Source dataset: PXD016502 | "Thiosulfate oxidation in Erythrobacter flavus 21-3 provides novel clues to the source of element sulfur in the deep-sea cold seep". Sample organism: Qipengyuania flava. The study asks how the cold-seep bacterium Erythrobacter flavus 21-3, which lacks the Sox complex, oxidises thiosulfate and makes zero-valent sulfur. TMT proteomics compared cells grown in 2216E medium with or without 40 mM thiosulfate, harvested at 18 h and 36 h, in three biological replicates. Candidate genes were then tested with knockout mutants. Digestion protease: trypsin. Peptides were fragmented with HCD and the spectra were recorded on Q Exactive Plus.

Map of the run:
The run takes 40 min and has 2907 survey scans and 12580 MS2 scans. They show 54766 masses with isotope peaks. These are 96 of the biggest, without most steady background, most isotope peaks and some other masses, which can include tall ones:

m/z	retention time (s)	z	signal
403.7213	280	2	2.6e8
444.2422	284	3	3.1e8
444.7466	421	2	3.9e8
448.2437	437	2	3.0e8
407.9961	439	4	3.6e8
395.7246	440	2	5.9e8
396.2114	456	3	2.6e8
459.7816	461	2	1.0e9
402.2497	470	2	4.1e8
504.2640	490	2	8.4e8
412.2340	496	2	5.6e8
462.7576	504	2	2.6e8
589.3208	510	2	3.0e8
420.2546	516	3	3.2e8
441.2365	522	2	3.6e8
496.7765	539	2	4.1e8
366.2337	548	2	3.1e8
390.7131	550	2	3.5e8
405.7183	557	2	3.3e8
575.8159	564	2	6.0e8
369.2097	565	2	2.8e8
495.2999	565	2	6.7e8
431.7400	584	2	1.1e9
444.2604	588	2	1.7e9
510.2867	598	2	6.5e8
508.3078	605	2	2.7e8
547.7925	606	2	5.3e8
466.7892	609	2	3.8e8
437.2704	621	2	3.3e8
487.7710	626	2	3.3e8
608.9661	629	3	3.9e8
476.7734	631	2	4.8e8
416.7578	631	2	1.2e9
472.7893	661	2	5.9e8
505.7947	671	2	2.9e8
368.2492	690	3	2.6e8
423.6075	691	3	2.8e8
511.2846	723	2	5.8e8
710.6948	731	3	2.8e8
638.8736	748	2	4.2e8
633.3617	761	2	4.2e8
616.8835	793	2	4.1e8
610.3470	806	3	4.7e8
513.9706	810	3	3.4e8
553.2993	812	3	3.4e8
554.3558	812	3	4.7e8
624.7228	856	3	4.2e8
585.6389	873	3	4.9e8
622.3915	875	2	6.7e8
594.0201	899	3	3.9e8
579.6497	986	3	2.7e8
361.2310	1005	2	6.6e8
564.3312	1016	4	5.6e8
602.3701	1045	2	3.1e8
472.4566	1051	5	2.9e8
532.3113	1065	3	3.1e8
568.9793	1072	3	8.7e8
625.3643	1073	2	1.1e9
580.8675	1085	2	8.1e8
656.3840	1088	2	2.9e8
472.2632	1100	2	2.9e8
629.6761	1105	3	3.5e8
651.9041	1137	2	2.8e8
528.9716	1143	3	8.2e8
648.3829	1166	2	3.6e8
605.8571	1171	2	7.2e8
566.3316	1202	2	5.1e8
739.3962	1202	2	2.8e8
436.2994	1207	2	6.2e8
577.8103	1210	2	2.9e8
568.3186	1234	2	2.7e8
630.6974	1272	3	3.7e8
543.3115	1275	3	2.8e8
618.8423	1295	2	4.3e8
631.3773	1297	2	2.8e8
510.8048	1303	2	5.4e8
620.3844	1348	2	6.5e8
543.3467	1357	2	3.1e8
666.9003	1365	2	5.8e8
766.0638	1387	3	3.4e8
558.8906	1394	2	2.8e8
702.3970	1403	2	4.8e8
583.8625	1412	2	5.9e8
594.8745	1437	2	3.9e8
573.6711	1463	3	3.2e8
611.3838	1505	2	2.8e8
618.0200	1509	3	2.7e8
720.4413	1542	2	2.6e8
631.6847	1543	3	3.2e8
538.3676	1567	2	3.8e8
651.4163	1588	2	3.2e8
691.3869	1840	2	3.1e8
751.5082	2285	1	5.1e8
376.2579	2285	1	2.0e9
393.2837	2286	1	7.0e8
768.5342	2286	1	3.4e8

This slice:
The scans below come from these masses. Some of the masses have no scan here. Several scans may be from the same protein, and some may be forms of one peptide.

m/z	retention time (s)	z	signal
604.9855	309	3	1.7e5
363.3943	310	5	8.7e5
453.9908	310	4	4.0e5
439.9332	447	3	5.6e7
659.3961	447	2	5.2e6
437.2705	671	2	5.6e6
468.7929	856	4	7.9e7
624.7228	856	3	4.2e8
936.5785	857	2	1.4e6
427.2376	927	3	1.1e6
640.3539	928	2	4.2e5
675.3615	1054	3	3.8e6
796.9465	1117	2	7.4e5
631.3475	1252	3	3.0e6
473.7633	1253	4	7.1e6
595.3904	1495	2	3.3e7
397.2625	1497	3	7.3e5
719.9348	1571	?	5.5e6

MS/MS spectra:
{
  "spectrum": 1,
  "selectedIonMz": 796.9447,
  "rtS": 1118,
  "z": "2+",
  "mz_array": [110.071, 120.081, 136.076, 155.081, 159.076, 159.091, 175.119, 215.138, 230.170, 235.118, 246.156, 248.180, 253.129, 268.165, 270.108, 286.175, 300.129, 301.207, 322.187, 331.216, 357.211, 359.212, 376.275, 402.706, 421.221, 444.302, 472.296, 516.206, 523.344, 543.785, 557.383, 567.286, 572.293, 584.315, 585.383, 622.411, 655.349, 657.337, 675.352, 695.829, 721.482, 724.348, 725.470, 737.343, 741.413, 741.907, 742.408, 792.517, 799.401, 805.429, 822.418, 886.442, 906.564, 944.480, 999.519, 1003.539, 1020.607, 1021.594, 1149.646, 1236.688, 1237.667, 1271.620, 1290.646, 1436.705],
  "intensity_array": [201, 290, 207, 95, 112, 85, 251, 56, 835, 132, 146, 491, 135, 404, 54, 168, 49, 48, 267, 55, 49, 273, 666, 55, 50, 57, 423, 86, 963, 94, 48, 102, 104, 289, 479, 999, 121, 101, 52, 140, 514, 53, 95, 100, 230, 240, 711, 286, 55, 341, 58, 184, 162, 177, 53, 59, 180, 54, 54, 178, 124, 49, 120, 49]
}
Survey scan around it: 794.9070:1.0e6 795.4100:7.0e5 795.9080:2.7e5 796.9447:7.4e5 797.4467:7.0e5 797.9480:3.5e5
Ranked matches:
  ATLASENNAVVFK[+229.1629] [confident, 99%]
Protein: Large ribosomal subunit protein uL23 (rplW, A0A222ETI0, Qipengyuania flava)
Peak labels: 120.081 [imm F] | 155.081 [b2-H2O] | 230.170 [whole tag] | 268.165 [b3-H2O] | 286.175 [b3] | 300.129 [int NNA] | 357.211 [b4] | 376.275 [y1] | 523.344 [y2] | 622.411 [y3] | 721.482 [y4] | 792.517 [y5] | 906.564 [y6] | 1020.607 [y7] | 1149.646 [y8] | 1236.688 [y9]

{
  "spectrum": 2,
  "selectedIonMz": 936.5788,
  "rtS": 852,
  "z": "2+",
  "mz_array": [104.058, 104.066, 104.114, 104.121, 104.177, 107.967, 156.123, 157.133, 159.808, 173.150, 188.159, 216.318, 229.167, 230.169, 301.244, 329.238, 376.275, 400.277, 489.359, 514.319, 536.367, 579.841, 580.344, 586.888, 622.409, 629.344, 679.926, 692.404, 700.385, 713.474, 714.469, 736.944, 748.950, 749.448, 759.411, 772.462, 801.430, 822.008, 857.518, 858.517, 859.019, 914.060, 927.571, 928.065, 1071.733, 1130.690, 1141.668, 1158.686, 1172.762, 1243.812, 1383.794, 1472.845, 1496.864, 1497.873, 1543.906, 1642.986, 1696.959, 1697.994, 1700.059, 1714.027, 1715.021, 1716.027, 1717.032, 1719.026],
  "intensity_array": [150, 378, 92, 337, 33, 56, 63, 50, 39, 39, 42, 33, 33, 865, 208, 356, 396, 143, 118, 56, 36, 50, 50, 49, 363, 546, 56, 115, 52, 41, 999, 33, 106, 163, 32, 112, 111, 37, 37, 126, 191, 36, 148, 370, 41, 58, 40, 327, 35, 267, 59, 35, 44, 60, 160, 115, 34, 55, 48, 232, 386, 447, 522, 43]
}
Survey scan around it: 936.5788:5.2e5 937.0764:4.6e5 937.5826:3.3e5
Ranked matches:
  [+229.1629]-VANDATK[+229.1629]PQIK[+229.1629] [confident, 99%]
Protein: Large ribosomal subunit protein uL23 (rplW, A0A222ETI0, Qipengyuania flava)
Peak labels: 230.169 [whole tag] | 301.244 [a1] | 329.238 [b1] | 376.275 [y1] | 400.277 [b2] | 489.359 [y2] | 514.319 [b3] | 536.367 [y5++] | 579.841 [b7++] | 580.344 [b7++ iso1] | 586.888 [y6++] | 622.409 [y7++] | 629.344 [b4] | 679.926 [y8++] | 692.404 [b9++] | 700.385 [b5] | 714.469 [y4] | 736.944 [y9++] | 748.950 [b10++] | 749.448 [b10++ iso1] | 772.462 [y10++] | 801.430 [b6] | 927.571 [parent-H2O++] | 928.065 [parent-NH3++] | 1071.733 [y5] | 1130.690 [a7] | 1141.668 [b7-NH3] | 1158.686 [b7] | 1172.762 [y6] | 1243.812 [y7] | 1383.794 [b9] | 1496.864 [b10] | 1497.873 [b10 iso1] | 1543.906 [y10]

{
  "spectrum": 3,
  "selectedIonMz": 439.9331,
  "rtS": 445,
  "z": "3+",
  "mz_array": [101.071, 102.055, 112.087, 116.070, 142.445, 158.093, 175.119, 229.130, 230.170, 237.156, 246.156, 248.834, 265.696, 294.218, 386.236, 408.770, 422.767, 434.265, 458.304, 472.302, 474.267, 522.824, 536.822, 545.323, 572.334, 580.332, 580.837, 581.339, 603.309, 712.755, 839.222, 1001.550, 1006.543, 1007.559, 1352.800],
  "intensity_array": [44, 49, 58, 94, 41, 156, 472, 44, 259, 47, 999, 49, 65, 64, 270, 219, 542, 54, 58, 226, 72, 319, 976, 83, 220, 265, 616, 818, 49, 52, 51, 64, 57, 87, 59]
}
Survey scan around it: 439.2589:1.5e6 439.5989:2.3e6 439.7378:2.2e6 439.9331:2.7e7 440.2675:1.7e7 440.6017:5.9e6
Ranked matches:
  [+229.1629]-K[+229.1629]QEVEAR [confident, 99%]
Protein: Large ribosomal subunit protein uL23 (rplW, A0A222ETI0, Qipengyuania flava)
Peak labels: 101.071 [imm Q] | 102.055 [imm E] | 112.087 [imm R-NH3] | 158.093 [y1-NH3] | 175.119 [y1] | 229.130 [y2-NH3] | 230.170 [whole tag] | 246.156 [y2] | 294.218 [b1++] | 422.767 [b3++] | 472.302 [b4++] | 474.267 [y4] | 536.822 [b5++] | 603.309 [y5]

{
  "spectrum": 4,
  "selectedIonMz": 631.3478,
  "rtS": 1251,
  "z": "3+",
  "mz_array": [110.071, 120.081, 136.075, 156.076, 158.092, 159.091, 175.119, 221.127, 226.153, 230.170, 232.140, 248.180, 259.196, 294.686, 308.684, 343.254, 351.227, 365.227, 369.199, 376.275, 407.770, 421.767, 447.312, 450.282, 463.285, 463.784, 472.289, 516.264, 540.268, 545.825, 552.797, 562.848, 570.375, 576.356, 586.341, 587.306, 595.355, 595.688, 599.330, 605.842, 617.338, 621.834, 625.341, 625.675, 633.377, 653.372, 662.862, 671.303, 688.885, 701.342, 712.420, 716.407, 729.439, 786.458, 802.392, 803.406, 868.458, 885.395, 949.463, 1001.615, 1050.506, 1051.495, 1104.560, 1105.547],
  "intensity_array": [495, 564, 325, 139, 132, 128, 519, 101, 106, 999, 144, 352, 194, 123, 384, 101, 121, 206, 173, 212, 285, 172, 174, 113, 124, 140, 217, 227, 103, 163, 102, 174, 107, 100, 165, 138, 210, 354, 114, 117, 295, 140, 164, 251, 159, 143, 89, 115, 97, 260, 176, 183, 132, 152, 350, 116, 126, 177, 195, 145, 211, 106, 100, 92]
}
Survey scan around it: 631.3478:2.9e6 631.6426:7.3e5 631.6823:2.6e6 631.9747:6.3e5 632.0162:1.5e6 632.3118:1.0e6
Ranked matches:
  [+229.1629]-RTELITFTNAFHGR [confident, 99%]
Protein: Acetylornithine aminotransferase (argD, A0A3T1CEM2, Qipengyuania flava)
Peak labels: 110.071 [imm H] | 120.081 [imm F] | 158.092 [y1-NH3] | 175.119 [y1] | 230.170 [whole tag] | 232.140 [y2] | 308.684 [b3++] | 365.227 [b4++] | 369.199 [y3] | 421.767 [b5++] | 463.285 [b6-H2O++] | 463.784 [b6-NH3++] | 472.289 [b6++] | 516.264 [y4] | 545.825 [b7++] | 587.306 [y5] | 599.330 [b3-NH3] | 625.341 [parent-H2O+++] | 625.675 [parent-NH3+++] | 653.372 [b9++] | 688.885 [b10++] | 701.342 [y6] | 712.420 [b4-NH3] | 729.439 [b4] | 802.392 [y7] | 949.463 [y8] | 1050.506 [y9]

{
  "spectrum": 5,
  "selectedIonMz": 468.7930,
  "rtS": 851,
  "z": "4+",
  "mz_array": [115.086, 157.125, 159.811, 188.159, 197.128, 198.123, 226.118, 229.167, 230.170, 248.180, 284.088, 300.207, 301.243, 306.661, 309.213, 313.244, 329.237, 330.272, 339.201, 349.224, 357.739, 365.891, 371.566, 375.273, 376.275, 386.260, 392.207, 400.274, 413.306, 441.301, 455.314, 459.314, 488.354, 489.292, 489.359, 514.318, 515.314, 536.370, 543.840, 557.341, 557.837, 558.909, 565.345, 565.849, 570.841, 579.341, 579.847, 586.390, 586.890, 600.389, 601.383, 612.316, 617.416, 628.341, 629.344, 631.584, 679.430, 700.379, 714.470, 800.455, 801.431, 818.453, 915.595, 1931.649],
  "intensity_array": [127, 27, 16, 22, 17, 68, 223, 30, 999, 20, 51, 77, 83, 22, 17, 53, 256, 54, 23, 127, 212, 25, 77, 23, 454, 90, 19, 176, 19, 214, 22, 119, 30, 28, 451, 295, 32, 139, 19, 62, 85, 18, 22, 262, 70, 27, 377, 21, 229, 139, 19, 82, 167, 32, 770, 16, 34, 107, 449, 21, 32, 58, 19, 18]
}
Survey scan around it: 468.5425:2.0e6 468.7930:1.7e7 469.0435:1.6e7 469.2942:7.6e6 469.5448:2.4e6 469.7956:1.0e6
Same neutral mass as scan 2, at another charge and at about the same time. Recurring here: scan 2's b5, b6, b7++, y1, y2, y4, y5++ and y6++.
Ranked matches:
  [+229.1629]-VANDATK[+229.1629]PQIK[+229.1629] [confident, 99%]
Protein: Large ribosomal subunit protein uL23 (rplW, A0A222ETI0, Qipengyuania flava)
Peak labels: 198.123 [int PQ-CO] | 226.118 [int PQ] | 230.170 [whole tag] | 301.243 [a1] | 309.213 [y3++] | 329.237 [b1] | 339.201 [int PQI] | 349.224 [y4-NH3++] | 357.739 [y4++] | 376.275 [y1] | 400.274 [b2] | 441.301 [int TK[+229.1629]-H2O] | 455.314 [int K[+229.1629]P] | 459.314 [int TK[+229.1629]] | 489.359 [y2] | 514.318 [b3] | 515.314 [y10+++] | 536.370 [y5++] | 570.841 [b7-H2O++] | 579.847 [b7++] | 586.890 [y6++] | 600.389 [y3-NH3] | 612.316 [b4-NH3] | 617.416 [y3] | 629.344 [b4] | 700.379 [b5] | 714.470 [y4] | 801.431 [b6]

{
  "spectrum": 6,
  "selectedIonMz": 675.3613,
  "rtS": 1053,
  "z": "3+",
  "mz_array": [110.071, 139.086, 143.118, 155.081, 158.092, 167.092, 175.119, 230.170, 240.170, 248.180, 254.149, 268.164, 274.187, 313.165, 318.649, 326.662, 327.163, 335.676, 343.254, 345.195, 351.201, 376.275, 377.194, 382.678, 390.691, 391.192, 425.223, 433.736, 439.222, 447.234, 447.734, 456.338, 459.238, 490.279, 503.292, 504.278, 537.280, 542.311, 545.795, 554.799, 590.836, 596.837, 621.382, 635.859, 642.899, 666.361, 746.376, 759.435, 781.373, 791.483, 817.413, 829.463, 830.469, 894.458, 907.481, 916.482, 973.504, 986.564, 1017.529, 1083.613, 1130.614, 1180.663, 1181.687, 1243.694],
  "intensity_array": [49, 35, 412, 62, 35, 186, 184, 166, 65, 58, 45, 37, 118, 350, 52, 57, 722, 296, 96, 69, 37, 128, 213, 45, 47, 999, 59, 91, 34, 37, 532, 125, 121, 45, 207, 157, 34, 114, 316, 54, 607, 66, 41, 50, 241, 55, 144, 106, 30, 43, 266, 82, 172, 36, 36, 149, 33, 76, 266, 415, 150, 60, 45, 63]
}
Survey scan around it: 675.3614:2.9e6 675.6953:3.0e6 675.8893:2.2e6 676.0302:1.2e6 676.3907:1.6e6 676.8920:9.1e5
Ranked matches:
  [+229.1629]-DNH[+57.0215]QLLTVAAGDNTLR [fairly confident, 90%]
Protein: Acetylornithine aminotransferase (argD, A0A3T1CEM2, Qipengyuania flava)
Peak labels: 110.071 [imm H] | 158.092 [y1-NH3] | 175.119 [y1] | 230.170 [whole tag] | 318.649 [b3-NH3++] | 327.163 [b3++] | 345.195 [b1] | 382.678 [b4-NH3++] | 391.192 [b4++] | 439.222 [b5-NH3++] | 447.734 [b5++] | 459.238 [b2] | 503.292 [y4] | 504.278 [b6++] | 545.795 [b7-H2O++] | 554.799 [b7++] | 666.361 [b10-H2O++] | 746.376 [y7] | 781.373 [b4] | 817.413 [y8] | 894.458 [b5] | 916.482 [y9] | 1017.529 [y10] | 1130.614 [y11] | 1243.694 [y12]

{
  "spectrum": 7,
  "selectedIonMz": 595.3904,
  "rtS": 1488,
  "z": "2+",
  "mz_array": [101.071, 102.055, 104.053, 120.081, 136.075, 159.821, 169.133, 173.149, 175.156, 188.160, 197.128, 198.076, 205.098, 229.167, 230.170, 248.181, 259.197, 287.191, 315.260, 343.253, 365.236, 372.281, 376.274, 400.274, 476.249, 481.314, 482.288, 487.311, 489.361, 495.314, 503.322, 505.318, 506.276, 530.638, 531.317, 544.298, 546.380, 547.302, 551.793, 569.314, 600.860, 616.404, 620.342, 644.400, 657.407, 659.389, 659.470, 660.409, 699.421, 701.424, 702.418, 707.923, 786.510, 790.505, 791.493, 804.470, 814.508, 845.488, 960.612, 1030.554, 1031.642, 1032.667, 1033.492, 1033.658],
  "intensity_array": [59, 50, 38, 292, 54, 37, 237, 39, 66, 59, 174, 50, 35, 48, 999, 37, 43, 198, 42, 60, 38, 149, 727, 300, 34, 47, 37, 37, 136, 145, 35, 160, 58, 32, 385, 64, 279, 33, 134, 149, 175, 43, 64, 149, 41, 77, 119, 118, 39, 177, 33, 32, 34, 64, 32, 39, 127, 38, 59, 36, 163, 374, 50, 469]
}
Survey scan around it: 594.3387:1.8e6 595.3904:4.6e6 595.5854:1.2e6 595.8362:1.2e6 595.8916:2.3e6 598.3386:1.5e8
Ranked matches:
  [+229.1629]-GLMLGIK[+229.1629] [confident, 99%]
Protein: Acetylornithine aminotransferase (argD, A0A3T1CEM2, Qipengyuania flava)
Peak labels: 104.053 [imm M] | 230.170 [whole tag] | 259.197 [a1] | 287.191 [b1] | 372.281 [a2] | 376.274 [y1] | 400.274 [b2] | 489.361 [y2] | 503.322 [a3] | 531.317 [b3] | 546.380 [y3] | 616.404 [a4] | 644.400 [b4] | 659.470 [y4] | 701.424 [b5] | 786.510 [a6] | 790.505 [y5] | 814.508 [b6]

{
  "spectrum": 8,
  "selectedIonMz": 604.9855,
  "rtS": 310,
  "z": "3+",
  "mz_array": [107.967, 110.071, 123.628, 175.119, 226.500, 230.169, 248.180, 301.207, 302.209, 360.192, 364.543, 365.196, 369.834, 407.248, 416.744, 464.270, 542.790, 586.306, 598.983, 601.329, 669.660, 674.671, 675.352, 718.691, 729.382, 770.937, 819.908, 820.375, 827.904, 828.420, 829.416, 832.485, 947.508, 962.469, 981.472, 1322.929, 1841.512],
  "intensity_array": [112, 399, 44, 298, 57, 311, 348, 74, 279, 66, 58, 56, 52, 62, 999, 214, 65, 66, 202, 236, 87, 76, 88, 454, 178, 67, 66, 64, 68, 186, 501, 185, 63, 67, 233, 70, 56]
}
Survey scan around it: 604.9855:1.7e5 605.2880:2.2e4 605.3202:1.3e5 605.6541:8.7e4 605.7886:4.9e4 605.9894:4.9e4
Ranked matches:
  [+229.1629]-AYHQHDGGDAK[+229.1629]R [confident, 99%]
Protein: Acetylornithine aminotransferase (argD, A0A3T1CEM2, Qipengyuania flava)
Peak labels: 110.071 [imm H] | 175.119 [y1] | 230.169 [whole tag] | 301.207 [b1] | 302.209 [y3++] | 365.196 [b4++] | 416.744 [y6++] | 464.270 [b2] | 542.790 [y8++] | 598.983 [parent-H2O+++] | 601.329 [b3] | 675.352 [y10++] | 729.382 [b4] | 832.485 [y6] | 947.508 [y7] | 981.472 [b6]

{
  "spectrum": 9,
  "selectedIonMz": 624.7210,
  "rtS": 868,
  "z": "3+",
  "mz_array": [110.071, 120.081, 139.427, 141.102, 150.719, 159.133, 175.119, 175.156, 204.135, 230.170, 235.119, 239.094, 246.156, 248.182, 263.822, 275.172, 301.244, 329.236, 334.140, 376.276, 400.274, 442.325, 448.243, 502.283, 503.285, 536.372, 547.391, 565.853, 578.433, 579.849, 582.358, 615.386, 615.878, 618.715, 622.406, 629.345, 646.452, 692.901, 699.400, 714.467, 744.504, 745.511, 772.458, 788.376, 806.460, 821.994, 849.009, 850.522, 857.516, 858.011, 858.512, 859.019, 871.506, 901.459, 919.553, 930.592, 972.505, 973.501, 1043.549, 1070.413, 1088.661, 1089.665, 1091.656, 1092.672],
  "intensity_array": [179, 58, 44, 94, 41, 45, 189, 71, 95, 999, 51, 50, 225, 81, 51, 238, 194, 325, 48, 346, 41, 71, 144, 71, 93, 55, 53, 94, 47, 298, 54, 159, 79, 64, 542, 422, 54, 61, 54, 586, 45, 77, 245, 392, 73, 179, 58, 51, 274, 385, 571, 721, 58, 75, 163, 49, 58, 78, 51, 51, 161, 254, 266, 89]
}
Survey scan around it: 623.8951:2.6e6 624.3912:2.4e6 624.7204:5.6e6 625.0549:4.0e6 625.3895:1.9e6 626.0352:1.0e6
Same neutral mass as scan 5, at another charge and at about the same time. Recurring here: scan 5's b1, b2, b4, b7++, y1, y4 and y5++.
Ranked matches:
  [+229.1629]-VANDATK[+229.1629]PQIK[+229.1629] [confident, 99%]
Protein: Large ribosomal subunit protein uL23 (rplW, A0A222ETI0, Qipengyuania flava)
Peak labels: 230.170 [whole tag] | 301.244 [a1] | 329.236 [b1] | 376.276 [y1] | 400.274 [b2] | 536.372 [y5++] | 579.849 [b7++] | 618.715 [parent-H2O+++] | 622.406 [y7++] | 629.345 [b4] | 714.467 [y4] | 772.458 [y10++]

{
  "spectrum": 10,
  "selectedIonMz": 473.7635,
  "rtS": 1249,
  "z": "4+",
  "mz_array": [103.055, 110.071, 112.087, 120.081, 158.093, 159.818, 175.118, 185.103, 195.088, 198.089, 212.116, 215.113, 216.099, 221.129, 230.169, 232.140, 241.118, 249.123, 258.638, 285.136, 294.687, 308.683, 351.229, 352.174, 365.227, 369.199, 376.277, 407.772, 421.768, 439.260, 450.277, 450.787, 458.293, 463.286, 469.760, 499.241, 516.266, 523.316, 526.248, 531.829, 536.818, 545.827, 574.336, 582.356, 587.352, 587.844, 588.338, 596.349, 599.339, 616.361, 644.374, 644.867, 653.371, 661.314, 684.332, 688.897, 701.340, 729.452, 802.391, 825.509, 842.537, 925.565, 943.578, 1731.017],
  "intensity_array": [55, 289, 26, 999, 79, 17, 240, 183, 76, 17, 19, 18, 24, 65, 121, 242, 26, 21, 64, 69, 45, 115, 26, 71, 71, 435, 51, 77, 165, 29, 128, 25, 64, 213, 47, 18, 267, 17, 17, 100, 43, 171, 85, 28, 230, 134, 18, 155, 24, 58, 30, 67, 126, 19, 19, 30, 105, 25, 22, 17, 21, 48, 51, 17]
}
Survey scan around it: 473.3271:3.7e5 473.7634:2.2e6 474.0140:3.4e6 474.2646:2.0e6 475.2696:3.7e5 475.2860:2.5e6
Same neutral mass as scan 4, in a different charge state and at about the same time. Shared peaks include that scan's b9++, b10++, y1, y2, y3, y4, y6 and y7.
Ranked matches:
  [+229.1629]-RTELITFTNAFHGR [confident, 99%]
Protein: Acetylornithine aminotransferase (argD, A0A3T1CEM2, Qipengyuania flava)
Peak labels: 110.071 [imm H] | 112.087 [imm R-NH3] | 120.081 [imm F] | 158.093 [y1-NH3] | 175.118 [y1] | 185.103 [y3++] | 195.088 [int HG] | 215.113 [y2-NH3] | 216.099 [int TN] | 221.129 [int TF-CO] | 230.169 [whole tag] | 232.140 [y2] | 249.123 [int TF] | 258.638 [y4++] | 285.136 [int FH] | 308.683 [b3++] | 352.174 [y3-NH3] | 365.227 [b4++] | 369.199 [y3] | 421.768 [b5++] | 463.286 [b6-H2O++] | 499.241 [y4-NH3] | 516.266 [y4] | 536.818 [b7-H2O++] | 545.827 [b7++] | 587.352 [b8-H2O++] | 596.349 [b8++] | 599.339 [b3-NH3] | 616.361 [b3] | 644.374 [b9-H2O++] | 653.371 [b9++] | 688.897 [b10++] | 701.340 [y6] | 729.452 [b4] | 802.391 [y7] | 825.509 [b5-NH3] | 842.537 [b5] | 925.565 [b6-H2O] | 943.578 [b6]

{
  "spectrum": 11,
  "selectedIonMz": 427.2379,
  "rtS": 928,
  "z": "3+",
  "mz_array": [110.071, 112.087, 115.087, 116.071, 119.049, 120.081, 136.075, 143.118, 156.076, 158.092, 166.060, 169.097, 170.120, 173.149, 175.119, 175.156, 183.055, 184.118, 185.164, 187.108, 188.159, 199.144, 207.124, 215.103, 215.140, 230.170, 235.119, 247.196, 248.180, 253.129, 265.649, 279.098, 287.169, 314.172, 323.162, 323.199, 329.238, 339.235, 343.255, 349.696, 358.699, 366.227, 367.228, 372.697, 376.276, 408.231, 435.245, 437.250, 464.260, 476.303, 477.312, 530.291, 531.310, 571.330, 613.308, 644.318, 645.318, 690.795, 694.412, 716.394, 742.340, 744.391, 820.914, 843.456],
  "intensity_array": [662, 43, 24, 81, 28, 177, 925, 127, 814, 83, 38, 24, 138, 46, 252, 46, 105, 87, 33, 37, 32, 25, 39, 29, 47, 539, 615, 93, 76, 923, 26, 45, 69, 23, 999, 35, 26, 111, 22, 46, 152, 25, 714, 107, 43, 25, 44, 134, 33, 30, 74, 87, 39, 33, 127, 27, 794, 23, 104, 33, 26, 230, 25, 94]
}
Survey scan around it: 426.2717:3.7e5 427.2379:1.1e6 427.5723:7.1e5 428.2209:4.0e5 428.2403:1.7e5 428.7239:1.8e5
Ranked matches:
  [+229.1629]-HYDVVLAPH [confident, 99%]
Protein: Large ribosomal subunit protein uL23 (rplW, A0A222ETI0, Qipengyuania flava)
Peak labels: 110.071 [imm H] | 136.075 [imm Y] | 156.076 [y1] | 169.097 [int AP] | 184.118 [b1++] | 187.108 [int DV-CO] | 199.144 [int VV] | 215.103 [int DV] | 230.170 [whole tag] | 235.119 [y2-H2O] | 253.129 [y2] | 265.649 [b2++] | 279.098 [int YD] | 314.172 [int DVV] | 323.162 [b3++] | 339.235 [a1] | 367.228 [b1] | 372.697 [b4++] | 437.250 [y4] | 530.291 [b2] | 645.318 [b3] | 716.394 [a4] | 744.391 [b4] | 843.456 [b5]

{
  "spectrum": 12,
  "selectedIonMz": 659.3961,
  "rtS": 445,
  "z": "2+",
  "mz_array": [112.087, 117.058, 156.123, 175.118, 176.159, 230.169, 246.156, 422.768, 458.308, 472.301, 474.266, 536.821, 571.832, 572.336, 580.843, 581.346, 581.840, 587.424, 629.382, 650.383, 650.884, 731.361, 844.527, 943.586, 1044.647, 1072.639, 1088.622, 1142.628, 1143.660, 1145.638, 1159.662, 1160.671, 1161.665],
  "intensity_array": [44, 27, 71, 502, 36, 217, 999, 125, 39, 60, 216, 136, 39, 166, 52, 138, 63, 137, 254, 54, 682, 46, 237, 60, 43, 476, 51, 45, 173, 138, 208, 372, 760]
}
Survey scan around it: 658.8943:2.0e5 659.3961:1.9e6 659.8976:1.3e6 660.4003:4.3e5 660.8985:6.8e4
The same neutral mass as scan 3, in a different charge state and at about the same time. The peaks in common include that scan's b4++, b5++, y1, y2 and y4.
Ranked matches:
  [+229.1629]-K[+229.1629]QEVEAR [confident, 98%]
Protein: Large ribosomal subunit protein uL23 (rplW, A0A222ETI0, Qipengyuania flava)
Peak labels: 112.087 [imm R-NH3] | 175.118 [y1] | 230.169 [whole tag] | 246.156 [y2] | 472.301 [b4++] | 474.266 [y4] | 536.821 [b5++] | 572.336 [b6++] | 587.424 [b1] | 650.383 [parent-H2O++] | 650.884 [parent-NH3++] | 731.361 [y6] | 844.527 [b3] | 943.586 [b4] | 1044.647 [a5] | 1072.639 [b5] | 1143.660 [b6]

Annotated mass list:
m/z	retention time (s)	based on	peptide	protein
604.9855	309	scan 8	[+229.1629]-AYHQHDGGDAK[+229.1629]R	argD
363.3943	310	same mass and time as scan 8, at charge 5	[+229.1629]-AYHQHDGGDAK[+229.1629]R	argD
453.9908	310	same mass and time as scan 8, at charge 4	[+229.1629]-AYHQHDGGDAK[+229.1629]R	argD
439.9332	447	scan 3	[+229.1629]-K[+229.1629]QEVEAR	rplW
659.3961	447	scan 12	[+229.1629]-K[+229.1629]QEVEAR	rplW
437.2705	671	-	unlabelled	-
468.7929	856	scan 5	[+229.1629]-VANDATK[+229.1629]PQIK[+229.1629]	rplW
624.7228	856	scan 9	[+229.1629]-VANDATK[+229.1629]PQIK[+229.1629]	rplW
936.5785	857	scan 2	[+229.1629]-VANDATK[+229.1629]PQIK[+229.1629]	rplW
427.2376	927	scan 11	[+229.1629]-HYDVVLAPH	rplW
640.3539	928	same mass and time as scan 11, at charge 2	[+229.1629]-HYDVVLAPH	rplW
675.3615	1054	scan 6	[+229.1629]-DNH[+57.0215]QLLTVAAGDNTLR	argD
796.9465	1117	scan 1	ATLASENNAVVFK[+229.1629]	rplW
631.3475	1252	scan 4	[+229.1629]-RTELITFTNAFHGR	argD
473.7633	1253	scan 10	[+229.1629]-RTELITFTNAFHGR	argD
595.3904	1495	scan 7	[+229.1629]-GLMLGIK[+229.1629]	argD
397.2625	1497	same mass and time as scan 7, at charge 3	[+229.1629]-GLMLGIK[+229.1629]	argD
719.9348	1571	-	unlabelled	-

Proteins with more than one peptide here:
- Scans 1, 2, 3, 5, 9, 11 and 12: 4 peptides of Large ribosomal subunit protein uL23 (rplW, A0A222ETI0, Qipengyuania flava). These scans cover residues 4-19 and 24-47 of its 102 residues.
- Scans 4, 6, 7, 8 and 10: 4 peptides of Acetylornithine aminotransferase (argD, A0A3T1CEM2, Qipengyuania flava). These scans cover residues 110-134, 330-336 and 350-365 of its 395 residues.